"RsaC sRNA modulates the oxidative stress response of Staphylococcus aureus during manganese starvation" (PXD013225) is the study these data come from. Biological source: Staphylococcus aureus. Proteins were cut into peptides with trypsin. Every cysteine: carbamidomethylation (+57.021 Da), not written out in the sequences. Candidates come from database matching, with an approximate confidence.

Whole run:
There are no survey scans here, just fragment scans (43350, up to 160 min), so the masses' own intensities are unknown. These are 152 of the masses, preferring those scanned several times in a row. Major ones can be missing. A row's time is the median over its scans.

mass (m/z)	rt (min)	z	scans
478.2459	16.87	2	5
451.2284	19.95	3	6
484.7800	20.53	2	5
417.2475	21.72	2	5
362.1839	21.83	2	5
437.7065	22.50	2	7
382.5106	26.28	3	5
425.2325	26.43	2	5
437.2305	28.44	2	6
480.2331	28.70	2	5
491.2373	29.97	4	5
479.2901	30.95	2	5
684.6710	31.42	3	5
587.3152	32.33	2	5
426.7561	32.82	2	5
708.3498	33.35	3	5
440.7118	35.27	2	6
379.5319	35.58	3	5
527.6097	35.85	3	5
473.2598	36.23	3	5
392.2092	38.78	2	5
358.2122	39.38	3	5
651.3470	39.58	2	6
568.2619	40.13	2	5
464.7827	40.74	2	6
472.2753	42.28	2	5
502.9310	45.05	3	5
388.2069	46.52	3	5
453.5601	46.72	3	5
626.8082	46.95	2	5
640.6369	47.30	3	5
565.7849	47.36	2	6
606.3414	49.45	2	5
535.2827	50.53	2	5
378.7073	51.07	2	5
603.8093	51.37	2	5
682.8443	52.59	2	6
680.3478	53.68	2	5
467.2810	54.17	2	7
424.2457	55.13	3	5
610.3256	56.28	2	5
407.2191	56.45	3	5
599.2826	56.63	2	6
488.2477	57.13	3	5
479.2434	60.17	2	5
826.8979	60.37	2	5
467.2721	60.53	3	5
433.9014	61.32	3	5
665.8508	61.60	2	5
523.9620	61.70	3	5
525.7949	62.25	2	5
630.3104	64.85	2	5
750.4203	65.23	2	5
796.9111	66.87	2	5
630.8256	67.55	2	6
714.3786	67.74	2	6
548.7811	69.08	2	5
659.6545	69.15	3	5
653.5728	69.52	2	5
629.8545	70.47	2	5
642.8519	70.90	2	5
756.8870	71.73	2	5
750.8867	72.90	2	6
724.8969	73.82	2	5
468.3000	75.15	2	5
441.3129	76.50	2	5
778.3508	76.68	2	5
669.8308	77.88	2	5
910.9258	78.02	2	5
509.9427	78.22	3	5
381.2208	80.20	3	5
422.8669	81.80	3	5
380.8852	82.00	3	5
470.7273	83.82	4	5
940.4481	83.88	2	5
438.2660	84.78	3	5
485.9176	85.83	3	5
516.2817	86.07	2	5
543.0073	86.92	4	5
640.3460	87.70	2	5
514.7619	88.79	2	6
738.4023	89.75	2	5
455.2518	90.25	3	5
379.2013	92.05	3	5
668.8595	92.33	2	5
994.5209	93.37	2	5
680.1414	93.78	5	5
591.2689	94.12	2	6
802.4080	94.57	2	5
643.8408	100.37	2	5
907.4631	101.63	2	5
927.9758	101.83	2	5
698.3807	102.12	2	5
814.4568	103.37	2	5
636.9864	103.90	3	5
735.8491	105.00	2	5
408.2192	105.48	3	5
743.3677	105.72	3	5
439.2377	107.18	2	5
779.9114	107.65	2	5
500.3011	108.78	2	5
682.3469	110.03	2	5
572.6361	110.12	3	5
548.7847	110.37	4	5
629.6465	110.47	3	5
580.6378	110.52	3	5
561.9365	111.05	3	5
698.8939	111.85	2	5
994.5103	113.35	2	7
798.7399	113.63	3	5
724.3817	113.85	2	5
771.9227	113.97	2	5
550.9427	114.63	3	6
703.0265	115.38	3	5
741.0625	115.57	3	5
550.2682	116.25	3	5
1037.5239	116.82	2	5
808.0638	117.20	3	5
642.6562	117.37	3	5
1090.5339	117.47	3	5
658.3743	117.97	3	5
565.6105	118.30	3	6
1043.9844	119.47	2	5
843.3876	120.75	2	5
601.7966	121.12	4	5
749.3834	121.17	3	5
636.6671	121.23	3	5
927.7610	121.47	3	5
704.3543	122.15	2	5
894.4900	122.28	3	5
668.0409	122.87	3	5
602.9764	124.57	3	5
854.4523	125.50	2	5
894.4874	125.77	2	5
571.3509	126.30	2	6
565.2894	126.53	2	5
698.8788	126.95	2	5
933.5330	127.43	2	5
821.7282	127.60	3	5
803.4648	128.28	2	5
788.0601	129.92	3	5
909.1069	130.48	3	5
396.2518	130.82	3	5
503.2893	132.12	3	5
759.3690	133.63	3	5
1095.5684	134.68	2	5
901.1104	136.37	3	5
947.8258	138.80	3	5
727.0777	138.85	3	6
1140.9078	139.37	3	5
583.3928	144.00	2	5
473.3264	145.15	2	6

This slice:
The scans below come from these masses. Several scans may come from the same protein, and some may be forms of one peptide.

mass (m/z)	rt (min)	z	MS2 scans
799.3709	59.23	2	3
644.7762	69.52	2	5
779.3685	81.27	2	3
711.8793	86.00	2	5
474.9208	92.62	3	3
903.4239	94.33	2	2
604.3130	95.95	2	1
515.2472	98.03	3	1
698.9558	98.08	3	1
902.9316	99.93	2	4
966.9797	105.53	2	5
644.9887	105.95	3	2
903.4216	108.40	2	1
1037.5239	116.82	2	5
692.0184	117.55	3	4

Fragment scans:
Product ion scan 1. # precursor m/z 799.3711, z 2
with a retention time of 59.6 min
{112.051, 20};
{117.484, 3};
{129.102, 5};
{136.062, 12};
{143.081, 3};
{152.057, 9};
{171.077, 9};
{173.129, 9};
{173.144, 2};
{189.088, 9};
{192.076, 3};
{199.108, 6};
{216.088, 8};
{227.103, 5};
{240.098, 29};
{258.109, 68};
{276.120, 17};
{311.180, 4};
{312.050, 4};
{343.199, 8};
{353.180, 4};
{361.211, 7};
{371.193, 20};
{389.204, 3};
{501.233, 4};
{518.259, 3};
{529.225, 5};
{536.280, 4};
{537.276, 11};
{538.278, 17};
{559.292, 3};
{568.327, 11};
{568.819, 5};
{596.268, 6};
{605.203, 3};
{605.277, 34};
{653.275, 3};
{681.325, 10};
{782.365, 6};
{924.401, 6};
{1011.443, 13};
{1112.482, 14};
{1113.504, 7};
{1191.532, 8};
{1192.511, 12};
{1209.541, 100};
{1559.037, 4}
Hits:
1. STSLPTSNEYQNEK - 99%
Ion assignments: 518.259: y4+, 681.325: y5+, 924.401: y7+, 1011.443: y8+, 1112.482: y9+, 1209.541: y10+, 605.277: y10++, 189.088: b2+, 276.120: b3+, 389.204: b4+, 129.102: y1-H2O+, 501.233: y4-NH3+, 1192.511: y10-NH3+, 596.268: y10-H2O++, 171.077: b2-H2O+, 258.109: b3-H2O+, 371.193: b4-H2O+, 1191.532: b11-NH3+, 361.211: a4+, 199.108: internal PT, 529.225: internal PTSNE

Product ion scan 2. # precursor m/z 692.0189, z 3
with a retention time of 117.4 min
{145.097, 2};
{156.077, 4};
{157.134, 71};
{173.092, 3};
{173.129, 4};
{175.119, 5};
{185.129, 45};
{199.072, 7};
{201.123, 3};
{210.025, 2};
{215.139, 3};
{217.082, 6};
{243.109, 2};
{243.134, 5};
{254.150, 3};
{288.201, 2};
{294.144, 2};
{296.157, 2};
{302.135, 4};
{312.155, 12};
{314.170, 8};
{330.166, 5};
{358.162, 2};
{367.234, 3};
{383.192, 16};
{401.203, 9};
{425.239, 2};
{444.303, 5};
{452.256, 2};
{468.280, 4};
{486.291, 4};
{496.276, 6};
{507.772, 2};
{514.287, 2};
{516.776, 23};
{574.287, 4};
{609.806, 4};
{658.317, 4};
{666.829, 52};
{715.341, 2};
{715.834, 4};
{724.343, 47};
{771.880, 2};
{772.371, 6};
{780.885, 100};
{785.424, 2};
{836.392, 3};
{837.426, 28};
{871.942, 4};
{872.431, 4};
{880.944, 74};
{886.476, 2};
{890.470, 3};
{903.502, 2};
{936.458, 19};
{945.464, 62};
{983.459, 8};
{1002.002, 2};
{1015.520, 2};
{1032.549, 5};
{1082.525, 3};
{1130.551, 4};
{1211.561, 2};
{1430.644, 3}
Hits:
1. ALESIIDNADETTQERLR - 99%
Ion assignments: 175.119: y1+, 288.201: y2+, 444.303: y3+, 903.502: y7+, 452.256: y7++, 1032.549: y8+, 516.776: y8++, 574.287: y9++, 609.806: y10++, 666.829: y11++, 724.343: y12++, 780.885: y13++, 837.426: y14++, 880.944: y15++, 945.464: y16++, 1002.002: y17++, 185.129: b2+, 314.170: b3+, 401.203: b4+, 514.287: b5+, 785.424: y6-NH3+, 886.476: y7-NH3+, 1015.520: y8-NH3+, 507.772: y8-H2O++, 1130.551: y9-NH3+, 658.317: y11-NH3++, 1430.644: y12-NH3+, 715.341: y12-H2O++, 715.834: y12-NH3++, 771.880: y13-H2O++, 772.371: y13-NH3++, 871.942: y15-H2O++, 872.431: y15-NH3++, 936.458: y16-H2O++, 296.157: b3-H2O+, 383.192: b4-H2O+, 496.276: b5-H2O+, 157.134: a2+, 486.291: a5+, 173.129: internal SI-CO, 199.072: internal ES-H2O, 201.123: internal SI, 215.139: internal LE-CO, 217.082: internal ES, 243.134: internal LE, 312.155: internal LES-H2O, 330.166: internal LES

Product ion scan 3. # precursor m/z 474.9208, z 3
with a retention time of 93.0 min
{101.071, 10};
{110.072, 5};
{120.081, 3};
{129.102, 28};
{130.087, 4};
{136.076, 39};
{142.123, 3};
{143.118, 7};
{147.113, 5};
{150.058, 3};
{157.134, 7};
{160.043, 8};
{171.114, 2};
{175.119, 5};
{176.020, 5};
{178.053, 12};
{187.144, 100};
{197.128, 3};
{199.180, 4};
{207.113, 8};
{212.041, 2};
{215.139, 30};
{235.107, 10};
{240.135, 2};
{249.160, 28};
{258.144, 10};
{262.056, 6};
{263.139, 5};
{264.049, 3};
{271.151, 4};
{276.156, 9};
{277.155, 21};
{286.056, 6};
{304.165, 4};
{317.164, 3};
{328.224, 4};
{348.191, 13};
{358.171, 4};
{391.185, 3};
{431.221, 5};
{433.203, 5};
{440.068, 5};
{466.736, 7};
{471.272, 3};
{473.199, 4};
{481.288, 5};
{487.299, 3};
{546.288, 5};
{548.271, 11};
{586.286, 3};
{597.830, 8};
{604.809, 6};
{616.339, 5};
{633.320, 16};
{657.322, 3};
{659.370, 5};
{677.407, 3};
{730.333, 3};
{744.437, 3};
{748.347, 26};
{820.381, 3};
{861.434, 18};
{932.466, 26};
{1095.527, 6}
Hits:
1. IYNEIDEALKSK - 85%
2. another sequence or form - 15%
Ion assignments: 147.113: y1+, 277.155: b2+, 633.320: b5+, 748.347: b6+, 129.102: y1-H2O+, 130.087: y1-NH3+, 730.333: b6-H2O+, 249.160: a2+, 136.076: Y immonium

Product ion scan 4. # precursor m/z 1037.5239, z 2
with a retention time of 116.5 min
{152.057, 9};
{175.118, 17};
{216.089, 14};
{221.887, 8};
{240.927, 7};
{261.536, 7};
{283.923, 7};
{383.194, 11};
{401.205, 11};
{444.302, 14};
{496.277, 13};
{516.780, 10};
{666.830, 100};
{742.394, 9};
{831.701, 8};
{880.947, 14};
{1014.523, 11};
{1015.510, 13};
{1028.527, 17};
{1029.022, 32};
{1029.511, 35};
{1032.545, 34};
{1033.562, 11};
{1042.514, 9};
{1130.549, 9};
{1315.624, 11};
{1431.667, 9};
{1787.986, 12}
Same neutral mass as scan 2, in a different charge state. The peaks in common include that scan's b4+, y1+, y3+, y8+, y11++ and y15++.
Hits:
1. ALESIIDNADETTQERLR - 90%
Ion assignments: 175.118: y1+, 444.302: y3+, 1032.545: y8+, 666.830: y11++, 880.947: y15++, 401.205: b4+, 742.394: b7+, 1042.514: b10+, 1014.523: y8-H2O+, 1015.510: y8-NH3+, 1130.549: y9-NH3+, 1315.624: y11-NH3+, 383.194: b4-H2O+, 496.277: b5-H2O+, 1028.527: precursor-H2O++, 1029.022: precursor-NH3++

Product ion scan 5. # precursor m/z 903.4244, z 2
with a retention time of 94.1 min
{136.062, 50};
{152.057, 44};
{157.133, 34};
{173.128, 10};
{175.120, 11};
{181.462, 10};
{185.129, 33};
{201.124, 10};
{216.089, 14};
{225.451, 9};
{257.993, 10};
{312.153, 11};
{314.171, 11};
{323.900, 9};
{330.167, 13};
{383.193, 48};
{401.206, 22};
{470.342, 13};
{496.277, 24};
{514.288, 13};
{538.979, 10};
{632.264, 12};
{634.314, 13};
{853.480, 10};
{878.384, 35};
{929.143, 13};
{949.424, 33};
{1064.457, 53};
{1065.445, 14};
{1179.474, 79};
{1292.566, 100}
Against scan 2, the neutral mass is about 268.20 Da lighter. Recurring here: that scan's b2+, b3+, b4+, b5+ and y1+.
Hits:
1. ALESIIDN(+0.98)ADETTQER - 99%
Ion assignments: 175.120: y1+, 634.314: y5+, 878.384: y7+, 949.424: y8+, 1064.457: y9+, 1179.474: y10+, 1292.566: y11+, 185.129: b2+, 314.171: b3+, 401.206: b4+, 514.288: b5+, 383.193: b4-H2O+, 496.277: b5-H2O+, 157.133: a2+, 173.128: internal SI-CO, 201.124: internal SI, 312.153: internal LES-H2O, 330.167: internal LES

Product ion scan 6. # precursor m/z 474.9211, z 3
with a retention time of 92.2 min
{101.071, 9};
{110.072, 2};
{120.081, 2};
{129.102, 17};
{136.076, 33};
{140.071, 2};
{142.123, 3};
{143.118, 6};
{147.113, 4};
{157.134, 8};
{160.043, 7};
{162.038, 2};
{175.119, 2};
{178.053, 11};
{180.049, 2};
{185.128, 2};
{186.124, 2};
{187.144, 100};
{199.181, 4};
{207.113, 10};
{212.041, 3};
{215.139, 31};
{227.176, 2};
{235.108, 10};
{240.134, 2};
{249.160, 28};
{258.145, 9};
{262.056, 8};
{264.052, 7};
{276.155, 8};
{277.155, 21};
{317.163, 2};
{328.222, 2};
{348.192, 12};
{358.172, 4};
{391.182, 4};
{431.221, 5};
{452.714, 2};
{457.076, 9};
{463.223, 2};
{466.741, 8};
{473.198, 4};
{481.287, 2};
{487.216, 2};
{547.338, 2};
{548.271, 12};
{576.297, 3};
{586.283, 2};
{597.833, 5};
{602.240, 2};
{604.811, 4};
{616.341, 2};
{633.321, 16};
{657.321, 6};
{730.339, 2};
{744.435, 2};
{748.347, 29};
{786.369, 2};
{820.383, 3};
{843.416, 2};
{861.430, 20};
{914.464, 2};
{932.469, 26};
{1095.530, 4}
Hits:
1. YGKITINLEDEK - 75%
2. another sequence or form - 25%
Ion assignments: 147.113: y1+, 276.155: y2+, 391.182: y3+, 129.102: y1-H2O+, 258.145: y2-H2O+, 843.416: y7-NH3+, 136.076: Y immonium

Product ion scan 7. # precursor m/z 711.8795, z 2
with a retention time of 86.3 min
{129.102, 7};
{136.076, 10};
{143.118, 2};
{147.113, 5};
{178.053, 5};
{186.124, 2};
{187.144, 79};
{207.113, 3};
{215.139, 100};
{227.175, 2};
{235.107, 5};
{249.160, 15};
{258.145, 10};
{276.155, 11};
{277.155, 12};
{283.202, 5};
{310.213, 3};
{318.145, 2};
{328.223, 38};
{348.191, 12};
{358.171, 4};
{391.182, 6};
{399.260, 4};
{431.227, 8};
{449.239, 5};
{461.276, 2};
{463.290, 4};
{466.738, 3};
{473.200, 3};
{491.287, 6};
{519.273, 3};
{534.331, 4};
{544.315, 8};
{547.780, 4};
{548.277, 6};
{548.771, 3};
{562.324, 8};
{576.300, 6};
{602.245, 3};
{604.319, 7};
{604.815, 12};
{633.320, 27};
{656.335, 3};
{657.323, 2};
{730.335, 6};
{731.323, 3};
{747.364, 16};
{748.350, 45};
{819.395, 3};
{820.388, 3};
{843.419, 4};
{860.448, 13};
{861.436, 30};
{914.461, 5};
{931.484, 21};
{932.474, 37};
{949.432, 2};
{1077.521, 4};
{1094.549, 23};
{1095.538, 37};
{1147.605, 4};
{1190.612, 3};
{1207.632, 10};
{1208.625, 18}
Hits:
1. IYNEIDEALKSK - 45%
2. YGKITINLEDEK - 15%
3. another sequence or form - 40%
Ion assignments under the best match: 147.113: y1+, 277.155: b2+, 633.320: b5+, 748.350: b6+, 129.102: y1-H2O+, 730.335: b6-H2O+, 731.323: b6-NH3+, 249.160: a2+, 136.076: Y immonium

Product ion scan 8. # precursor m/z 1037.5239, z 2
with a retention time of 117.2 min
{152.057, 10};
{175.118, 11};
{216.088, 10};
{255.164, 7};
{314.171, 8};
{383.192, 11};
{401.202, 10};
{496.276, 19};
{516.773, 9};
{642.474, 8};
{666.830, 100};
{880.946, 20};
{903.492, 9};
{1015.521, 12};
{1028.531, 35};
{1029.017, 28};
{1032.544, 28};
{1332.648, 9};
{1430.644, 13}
Same precursor as scan 4. Recurring here: scan 4's b4+, y1+, y8+, y11++ and y15++.
Hits:
1. ALESIIDNADETTQERLR - 90%
Ion assignments: 175.118: y1+, 903.492: y7+, 1032.544: y8+, 1332.648: y11+, 666.830: y11++, 880.946: y15++, 314.171: b3+, 401.202: b4+, 1015.521: y8-NH3+, 1430.644: y12-NH3+, 383.192: b4-H2O+, 496.276: b5-H2O+, 1028.531: precursor-H2O++, 1029.017: precursor-NH3++

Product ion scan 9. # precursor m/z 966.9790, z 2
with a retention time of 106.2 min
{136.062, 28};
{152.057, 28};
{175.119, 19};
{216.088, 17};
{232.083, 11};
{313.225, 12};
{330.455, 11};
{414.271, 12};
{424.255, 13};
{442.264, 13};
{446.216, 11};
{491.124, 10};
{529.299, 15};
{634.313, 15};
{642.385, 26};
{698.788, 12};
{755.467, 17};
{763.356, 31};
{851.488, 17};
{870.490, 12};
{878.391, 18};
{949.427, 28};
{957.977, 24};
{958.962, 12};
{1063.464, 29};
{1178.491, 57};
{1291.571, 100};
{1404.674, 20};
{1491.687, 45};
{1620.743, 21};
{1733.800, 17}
Relative to scan 5, the neutral mass is about 127.11 Da heavier. The peaks in common include that scan's y1+, y5+, y7+ and y8+.
Hits:
1. KALESIIDNADETTQER - 98%
Ion assignments: 175.119: y1+, 634.313: y5+, 763.356: y6+, 878.391: y7+, 949.427: y8+, 1063.464: y9+, 1178.491: y10+, 1291.571: y11+, 1404.674: y12+, 1491.687: y13+, 1620.743: y14+, 1733.800: y15+, 313.225: b3+, 442.264: b4+, 529.299: b5+, 642.385: b6+, 755.467: b7+, 870.490: b8+, 424.255: b4-H2O+, 414.271: a4+, 957.977: precursor-H2O++

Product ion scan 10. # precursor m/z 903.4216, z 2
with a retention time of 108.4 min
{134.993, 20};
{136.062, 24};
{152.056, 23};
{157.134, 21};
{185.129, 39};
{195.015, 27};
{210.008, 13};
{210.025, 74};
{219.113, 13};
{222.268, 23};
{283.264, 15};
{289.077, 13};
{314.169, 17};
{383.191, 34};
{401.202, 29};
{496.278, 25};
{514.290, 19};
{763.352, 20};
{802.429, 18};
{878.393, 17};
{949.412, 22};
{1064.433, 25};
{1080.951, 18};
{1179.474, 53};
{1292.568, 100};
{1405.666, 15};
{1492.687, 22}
Same precursor as scan 5, but 14 min later. The peaks in common include that scan's b3+, b4+, b5+, y7+, y8+, y9+, y10+ and y11+.
Hits:
1. ALESIIDN(+0.98)ADETTQER - 99%
Ion assignments: 763.352: y6+, 878.393: y7+, 949.412: y8+, 1064.433: y9+, 1179.474: y10+, 1292.568: y11+, 1405.666: y12+, 1492.687: y13+, 185.129: b2+, 314.169: b3+, 401.202: b4+, 514.290: b5+, 383.191: b4-H2O+, 496.278: b5-H2O+, 157.134: a2+

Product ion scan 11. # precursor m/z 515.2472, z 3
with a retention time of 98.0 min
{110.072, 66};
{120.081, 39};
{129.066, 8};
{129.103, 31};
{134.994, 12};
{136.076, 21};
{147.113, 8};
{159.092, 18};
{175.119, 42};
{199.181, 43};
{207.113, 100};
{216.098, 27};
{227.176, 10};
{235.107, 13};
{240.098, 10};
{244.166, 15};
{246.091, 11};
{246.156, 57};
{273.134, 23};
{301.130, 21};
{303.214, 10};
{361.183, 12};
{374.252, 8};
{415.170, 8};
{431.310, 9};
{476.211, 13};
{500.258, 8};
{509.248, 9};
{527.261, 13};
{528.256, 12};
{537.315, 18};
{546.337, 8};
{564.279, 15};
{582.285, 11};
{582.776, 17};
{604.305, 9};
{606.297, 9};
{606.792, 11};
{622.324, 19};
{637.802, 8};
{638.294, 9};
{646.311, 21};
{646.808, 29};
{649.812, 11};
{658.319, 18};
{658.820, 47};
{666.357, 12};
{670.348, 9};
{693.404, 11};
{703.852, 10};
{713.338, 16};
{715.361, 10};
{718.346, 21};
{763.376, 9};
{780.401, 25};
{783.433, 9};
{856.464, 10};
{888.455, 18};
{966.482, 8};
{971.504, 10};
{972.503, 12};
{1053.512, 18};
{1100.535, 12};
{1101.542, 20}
Hits:
1. SFQQSWNEYAKR - 99%
Ion assignments: 175.119: y1+, 303.214: y2+, 374.252: y3+, 537.315: y4+, 666.357: y5+, 780.401: y6+, 966.482: y7+, 1053.512: y8+, 527.261: y8++, 235.107: b2+, 763.376: y6-NH3+, 582.285: y9-H2O++, 582.776: y9-NH3++, 646.311: y10-H2O++, 646.808: y10-NH3++, 207.113: a2+, 509.248: precursor-H2O+++, 120.081: F immonium, 136.076: Y immonium, 159.092: W immonium
Apparently also in the isolation window: HYGGLQGLNKDDAR/3 at m/z 515.26, with 246.156: y2+, 301.130: b2+, 361.183: y3+, 415.170: b4+, 476.211: y4+, 528.256: b5+, 604.305: y5+, 713.338: b7+, 718.346: y6+, 888.455: y8+

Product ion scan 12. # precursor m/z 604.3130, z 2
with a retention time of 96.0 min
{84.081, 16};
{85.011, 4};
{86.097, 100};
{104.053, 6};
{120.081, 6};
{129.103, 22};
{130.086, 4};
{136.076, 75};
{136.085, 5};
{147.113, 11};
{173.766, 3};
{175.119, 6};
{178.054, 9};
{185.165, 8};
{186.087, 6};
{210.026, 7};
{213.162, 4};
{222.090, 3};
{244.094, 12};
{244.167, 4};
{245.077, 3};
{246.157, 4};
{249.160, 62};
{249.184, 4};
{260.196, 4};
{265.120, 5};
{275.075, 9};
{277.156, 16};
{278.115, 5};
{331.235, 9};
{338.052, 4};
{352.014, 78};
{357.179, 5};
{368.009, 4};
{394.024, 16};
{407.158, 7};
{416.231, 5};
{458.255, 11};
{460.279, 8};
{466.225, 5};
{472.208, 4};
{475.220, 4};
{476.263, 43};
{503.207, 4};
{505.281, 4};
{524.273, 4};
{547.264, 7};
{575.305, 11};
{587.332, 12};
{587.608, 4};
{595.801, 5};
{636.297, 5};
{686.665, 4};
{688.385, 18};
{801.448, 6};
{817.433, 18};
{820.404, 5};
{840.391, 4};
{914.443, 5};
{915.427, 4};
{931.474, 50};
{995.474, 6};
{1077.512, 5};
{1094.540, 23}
Hits:
1. IYNEIDEALK - 99%
Ion assignments: 147.113: y1+, 260.196: y2+, 331.235: y3+, 460.279: y4+, 575.305: y5+, 688.385: y6+, 817.433: y7+, 931.474: y8+, 1094.540: y9+, 277.156: b2+, 129.103: y1-H2O+, 130.086: y1-NH3+, 914.443: y8-NH3+, 1077.512: y9-NH3+, 249.160: a2+, 595.801: precursor-NH3++, 244.094: internal NE, 245.077: internal DE, 278.115: internal YN, 357.179: internal NEI, 407.158: internal YNE, 472.208: internal NEID, 84.081: K-NH3 immonium, 86.097: L/I immonium, 136.076: Y immonium

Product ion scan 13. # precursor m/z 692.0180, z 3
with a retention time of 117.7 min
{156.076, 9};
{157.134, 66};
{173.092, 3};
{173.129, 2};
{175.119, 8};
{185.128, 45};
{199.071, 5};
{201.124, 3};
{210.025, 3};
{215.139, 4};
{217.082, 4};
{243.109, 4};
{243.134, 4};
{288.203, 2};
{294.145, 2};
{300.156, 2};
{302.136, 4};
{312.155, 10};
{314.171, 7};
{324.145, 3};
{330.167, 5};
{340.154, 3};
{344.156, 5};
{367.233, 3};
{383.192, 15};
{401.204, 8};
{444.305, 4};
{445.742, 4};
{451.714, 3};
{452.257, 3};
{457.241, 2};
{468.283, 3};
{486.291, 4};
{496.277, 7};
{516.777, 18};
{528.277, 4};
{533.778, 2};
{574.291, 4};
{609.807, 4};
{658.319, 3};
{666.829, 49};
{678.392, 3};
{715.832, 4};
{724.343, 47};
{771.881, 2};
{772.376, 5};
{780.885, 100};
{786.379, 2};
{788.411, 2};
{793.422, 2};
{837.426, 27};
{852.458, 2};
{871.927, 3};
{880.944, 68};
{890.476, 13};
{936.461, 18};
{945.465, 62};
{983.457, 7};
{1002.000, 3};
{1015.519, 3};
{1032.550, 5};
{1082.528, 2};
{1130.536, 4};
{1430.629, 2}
Same neutral mass as scan 4, in a different charge state. Recurring here: scan 4's b4+, y1+, y3+, y8+, y11++ and y15++.
Hits:
1. ALESIIDNADETTQERLR - 99%
Ion assignments: 175.119: y1+, 288.203: y2+, 444.305: y3+, 452.257: y7++, 1032.550: y8+, 516.777: y8++, 574.291: y9++, 609.807: y10++, 666.829: y11++, 724.343: y12++, 780.885: y13++, 837.426: y14++, 880.944: y15++, 945.465: y16++, 1002.000: y17++, 185.128: b2+, 314.171: b3+, 401.204: b4+, 1015.519: y8-NH3+, 1130.536: y9-NH3+, 658.319: y11-NH3++, 715.832: y12-NH3++, 771.881: y13-H2O++, 772.376: y13-NH3++, 936.461: y16-H2O++, 383.192: b4-H2O+, 496.277: b5-H2O+, 157.134: a2+, 173.129: internal SI-CO, 199.071: internal ES-H2O, 201.124: internal SI, 215.139: internal LE-CO, 217.082: internal ES, 243.134: internal LE, 312.155: internal LES-H2O, 330.167: internal LES

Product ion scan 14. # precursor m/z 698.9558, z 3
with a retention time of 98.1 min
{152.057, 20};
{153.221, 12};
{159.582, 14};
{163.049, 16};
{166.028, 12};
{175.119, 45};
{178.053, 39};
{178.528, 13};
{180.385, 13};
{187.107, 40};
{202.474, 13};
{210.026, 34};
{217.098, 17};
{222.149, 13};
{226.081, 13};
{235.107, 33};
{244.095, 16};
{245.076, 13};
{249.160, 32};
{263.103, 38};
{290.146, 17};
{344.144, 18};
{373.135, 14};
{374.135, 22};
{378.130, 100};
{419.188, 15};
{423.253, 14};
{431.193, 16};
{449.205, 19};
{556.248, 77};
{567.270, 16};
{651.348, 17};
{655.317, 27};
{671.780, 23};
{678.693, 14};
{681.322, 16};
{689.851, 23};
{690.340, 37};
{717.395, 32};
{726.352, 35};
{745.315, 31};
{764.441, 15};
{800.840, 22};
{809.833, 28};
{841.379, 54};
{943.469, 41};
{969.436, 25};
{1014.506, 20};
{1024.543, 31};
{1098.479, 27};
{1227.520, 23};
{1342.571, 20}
Hits:
1. FDDVEFDEEQDAVHEDR - 99%
Ion assignments: 175.119: y1+, 290.146: y2+, 419.188: y3+, 556.248: y4+, 655.317: y5+, 726.352: y6+, 841.379: y7+, 969.436: y8+, 1098.479: y9+, 1227.520: y10+, 671.780: y11++, 745.315: y12++, 809.833: y13++, 263.103: b2+, 378.130: b3+, 235.107: a2+, 244.095: internal QD, 245.076: internal DE, 344.144: internal DVE, 373.135: internal EQD

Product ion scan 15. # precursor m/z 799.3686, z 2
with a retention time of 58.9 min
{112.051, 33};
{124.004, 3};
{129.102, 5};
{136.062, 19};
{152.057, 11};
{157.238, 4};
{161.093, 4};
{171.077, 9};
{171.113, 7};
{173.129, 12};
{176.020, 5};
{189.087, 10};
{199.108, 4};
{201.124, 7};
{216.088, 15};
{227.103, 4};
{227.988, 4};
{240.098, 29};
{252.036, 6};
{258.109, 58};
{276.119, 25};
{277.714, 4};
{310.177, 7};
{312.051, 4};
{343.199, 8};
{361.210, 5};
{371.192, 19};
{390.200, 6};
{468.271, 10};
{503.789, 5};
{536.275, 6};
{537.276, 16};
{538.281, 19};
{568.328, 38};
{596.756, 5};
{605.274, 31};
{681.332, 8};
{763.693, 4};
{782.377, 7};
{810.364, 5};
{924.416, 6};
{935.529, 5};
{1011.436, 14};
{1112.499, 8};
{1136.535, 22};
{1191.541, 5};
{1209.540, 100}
The same precursor as scan 1. The peaks in common include that scan's b2+, b3+, y5+, y7+, y8+, y9+, y10+ and y10++.
Hits:
1. STSLPTSNEYQNEK - 99%
Ion assignments: 390.200: y3+, 681.332: y5+, 810.364: y6+, 924.416: y7+, 1011.436: y8+, 1112.499: y9+, 1209.540: y10+, 605.274: y10++, 189.087: b2+, 276.119: b3+, 129.102: y1-H2O+, 1191.541: y10-H2O+, 596.756: y10-NH3++, 171.077: b2-H2O+, 258.109: b3-H2O+, 371.192: b4-H2O+, 161.093: a2+, 171.113: internal PT-CO, 173.129: internal SL-CO, 199.108: internal PT, 201.124: internal SL

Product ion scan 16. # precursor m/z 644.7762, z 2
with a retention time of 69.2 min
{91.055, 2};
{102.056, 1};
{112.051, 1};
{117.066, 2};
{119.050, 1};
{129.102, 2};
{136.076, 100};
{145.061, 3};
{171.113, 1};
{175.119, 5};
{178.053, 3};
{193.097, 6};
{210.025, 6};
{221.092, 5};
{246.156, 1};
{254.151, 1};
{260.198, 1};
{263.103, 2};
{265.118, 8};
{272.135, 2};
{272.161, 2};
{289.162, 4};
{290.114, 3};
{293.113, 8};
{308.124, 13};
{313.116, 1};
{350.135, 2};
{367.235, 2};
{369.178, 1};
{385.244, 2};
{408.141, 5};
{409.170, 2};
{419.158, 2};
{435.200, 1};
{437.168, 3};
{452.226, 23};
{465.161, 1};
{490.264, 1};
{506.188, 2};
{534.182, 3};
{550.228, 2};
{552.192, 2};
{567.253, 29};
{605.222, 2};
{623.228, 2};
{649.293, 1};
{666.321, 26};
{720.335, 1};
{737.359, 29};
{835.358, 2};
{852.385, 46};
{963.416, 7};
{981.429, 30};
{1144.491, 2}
Hits:
1. SGYEDAVDYNR - 99%
Ion assignments: 175.119: y1+, 289.162: y2+, 452.226: y3+, 567.253: y4+, 666.321: y5+, 737.359: y6+, 852.385: y7+, 981.429: y8+, 1144.491: y9+, 145.061: b2+, 308.124: b3+, 437.168: b4+, 552.192: b5+, 623.228: b6+, 272.135: y2-NH3+, 435.200: y3-NH3+, 550.228: y4-NH3+, 649.293: y5-NH3+, 720.335: y6-NH3+, 835.358: y7-NH3+, 963.416: y8-H2O+, 290.114: b3-H2O+, 419.158: b4-H2O+, 534.182: b5-H2O+, 605.222: b6-H2O+, 117.066: a2+, 409.170: a4+, 171.113: internal AV, 193.097: internal GY-CO, 221.092: internal GY, 265.118: internal YE-CO, 293.113: internal YE, 350.135: internal GYE, 408.141: internal YED, 465.161: internal GYED, 102.056: E immonium, 136.076: Y immonium

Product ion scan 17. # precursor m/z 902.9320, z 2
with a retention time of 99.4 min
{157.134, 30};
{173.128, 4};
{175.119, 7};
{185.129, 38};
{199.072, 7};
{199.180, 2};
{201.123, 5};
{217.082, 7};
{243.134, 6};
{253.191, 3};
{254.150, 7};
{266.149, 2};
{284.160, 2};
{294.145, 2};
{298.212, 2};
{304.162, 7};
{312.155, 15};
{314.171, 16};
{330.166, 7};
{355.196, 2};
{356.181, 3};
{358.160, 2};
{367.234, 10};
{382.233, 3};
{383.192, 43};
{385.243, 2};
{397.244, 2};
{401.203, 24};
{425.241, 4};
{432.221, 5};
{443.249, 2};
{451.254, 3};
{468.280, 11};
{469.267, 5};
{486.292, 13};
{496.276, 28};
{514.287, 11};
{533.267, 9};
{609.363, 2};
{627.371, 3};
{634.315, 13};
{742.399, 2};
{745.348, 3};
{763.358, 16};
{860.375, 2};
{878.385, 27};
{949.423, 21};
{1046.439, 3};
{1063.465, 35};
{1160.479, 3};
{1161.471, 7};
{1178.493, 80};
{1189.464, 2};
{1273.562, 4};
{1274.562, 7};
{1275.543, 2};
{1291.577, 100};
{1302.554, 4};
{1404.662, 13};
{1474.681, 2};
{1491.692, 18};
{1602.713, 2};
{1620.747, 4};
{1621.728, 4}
Relative to scan 10, this peptide measures about 0.98 Da lighter. Shared peaks include scan 10's b2+, b3+, b4+, b5+, y6+, y7+ and y8+. Shifted by that mass: that scan's y9+ to 1063.465, y10+ to 1178.493, y11+ to 1291.577, y12+ to 1404.662, y13+ to 1491.692.
Hits:
1. ALESIIDNADETTQER - 99%
Ion assignments: 175.119: y1+, 304.162: y2+, 432.221: y3+, 533.267: y4+, 634.315: y5+, 763.358: y6+, 878.385: y7+, 949.423: y8+, 1063.465: y9+, 1178.493: y10+, 1291.577: y11+, 1404.662: y12+, 1491.692: y13+, 1620.747: y14+, 185.129: b2+, 314.171: b3+, 401.203: b4+, 514.287: b5+, 627.371: b6+, 742.399: b7+, 745.348: y6-H2O+, 860.375: y7-H2O+, 1046.439: y9-NH3+, 1160.479: y10-H2O+, 1161.471: y10-NH3+, 1273.562: y11-H2O+, 1602.713: y14-H2O+, 383.192: b4-H2O+, 496.276: b5-H2O+, 609.363: b6-H2O+, 157.134: a2+, 486.292: a5+, 173.128: internal SI-CO, 199.072: internal ES-H2O, 201.123: internal SI, 217.082: internal ES, 243.134: internal LE, 312.155: internal LES-H2O, 330.166: internal LES, 443.249: internal LESI

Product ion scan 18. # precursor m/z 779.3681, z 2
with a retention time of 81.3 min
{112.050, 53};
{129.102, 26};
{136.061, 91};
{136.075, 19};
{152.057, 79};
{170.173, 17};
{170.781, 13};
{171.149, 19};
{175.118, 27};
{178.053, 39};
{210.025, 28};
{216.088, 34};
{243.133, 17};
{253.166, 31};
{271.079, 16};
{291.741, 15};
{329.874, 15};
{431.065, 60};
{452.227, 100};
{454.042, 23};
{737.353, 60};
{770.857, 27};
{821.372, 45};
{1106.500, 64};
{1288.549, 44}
Relative to scan 16, the neutral mass is about 269.18 Da heavier. The peaks in common include scan 16's y1+, y3+ and y6+. Shifted by that mass: scan 16's b5+ to 821.372 (b7+ here).
Hits:
1. LRSGYEDAVDYNR - 90%
Ion assignments: 175.118: y1+, 452.227: y3+, 737.353: y6+, 1288.549: y11+, 821.372: b7+, 1106.500: b10+, 253.166: b2-NH3+, 770.857: precursor-NH3++, 136.075: Y immonium

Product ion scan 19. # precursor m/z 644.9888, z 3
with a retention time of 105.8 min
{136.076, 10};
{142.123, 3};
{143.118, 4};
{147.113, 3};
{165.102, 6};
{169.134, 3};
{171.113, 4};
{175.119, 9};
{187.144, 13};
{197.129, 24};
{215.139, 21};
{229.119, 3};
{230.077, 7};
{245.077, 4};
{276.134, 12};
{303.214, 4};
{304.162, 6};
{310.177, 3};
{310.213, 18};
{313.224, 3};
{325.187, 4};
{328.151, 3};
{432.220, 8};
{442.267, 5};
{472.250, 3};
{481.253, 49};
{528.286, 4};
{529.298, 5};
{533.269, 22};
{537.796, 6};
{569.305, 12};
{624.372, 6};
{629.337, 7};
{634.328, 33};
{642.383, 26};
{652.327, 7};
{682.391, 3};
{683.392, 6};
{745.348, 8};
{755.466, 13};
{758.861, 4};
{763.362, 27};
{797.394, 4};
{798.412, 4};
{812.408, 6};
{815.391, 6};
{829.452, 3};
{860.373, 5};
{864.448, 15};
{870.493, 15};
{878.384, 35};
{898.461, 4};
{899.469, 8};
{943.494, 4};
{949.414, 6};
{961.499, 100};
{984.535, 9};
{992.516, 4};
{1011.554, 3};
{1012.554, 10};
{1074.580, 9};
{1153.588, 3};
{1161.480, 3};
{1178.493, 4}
Same neutral mass as scan 9, in a different charge state. The peaks in common include scan 9's b6+, b7+, b8+, y1+, y6+, y7+, y8+ and y10+.
Hits:
1. KALESIIDNADETTQER - 99%
Ion assignments: 175.119: y1+, 304.162: y2+, 432.220: y3+, 533.269: y4+, 763.362: y6+, 878.384: y7+, 949.414: y8+, 1178.493: y10+, 313.224: b3+, 442.267: b4+, 529.298: b5+, 642.383: b6+, 755.466: b7+, 870.493: b8+, 984.535: b9+, 528.286: b10++, 745.348: y6-H2O+, 860.373: y7-H2O+, 624.372: b6-H2O+

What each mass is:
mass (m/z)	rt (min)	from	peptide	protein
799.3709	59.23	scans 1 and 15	STSLPTSNEYQNEK	scn
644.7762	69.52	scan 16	SGYEDAVDYNR	mvaS
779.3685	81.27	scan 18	LRSGYEDAVDYNR	mvaS
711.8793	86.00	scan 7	IYNEIDEALKSK (only a guess)	scn, if the peptide is right
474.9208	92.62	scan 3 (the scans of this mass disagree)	IYNEIDEALKSK	scn
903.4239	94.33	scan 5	ALESIIDN(+0.98)ADETTQER	mvaS
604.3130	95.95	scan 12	IYNEIDEALK	scn
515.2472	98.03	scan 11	SFQQSWNEYAKR	mvaS
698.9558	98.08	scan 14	FDDVEFDEEQDAVHEDR	mvaS
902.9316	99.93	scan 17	ALESIIDNADETTQER	mvaS
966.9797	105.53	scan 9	KALESIIDNADETTQER	mvaS
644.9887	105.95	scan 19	KALESIIDNADETTQER	mvaS
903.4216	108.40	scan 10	ALESIIDN(+0.98)ADETTQER	mvaS
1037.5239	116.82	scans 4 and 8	ALESIIDNADETTQERLR	mvaS
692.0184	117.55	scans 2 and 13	ALESIIDNADETTQERLR	mvaS

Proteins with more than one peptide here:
- Scans 1, 3, 12 and 15: 3 peptides of Staphylococcal complement inhibitor (scn, Q931M7). These scans cover residues 32-45 and 104-115 of its 116 residues. Scan 7 may belong here too.
- Scans 2, 4, 5, 8, 9, 10, 11, 13, 14, 16, 17, 18 and 19: 7 peptides of 3-hydroxy-3-methylglutaryl CoA synthase (mvaS, A0A0H3JTD9). These scans cover residues 208-219, 242-271 and 353-369 of its 388 residues.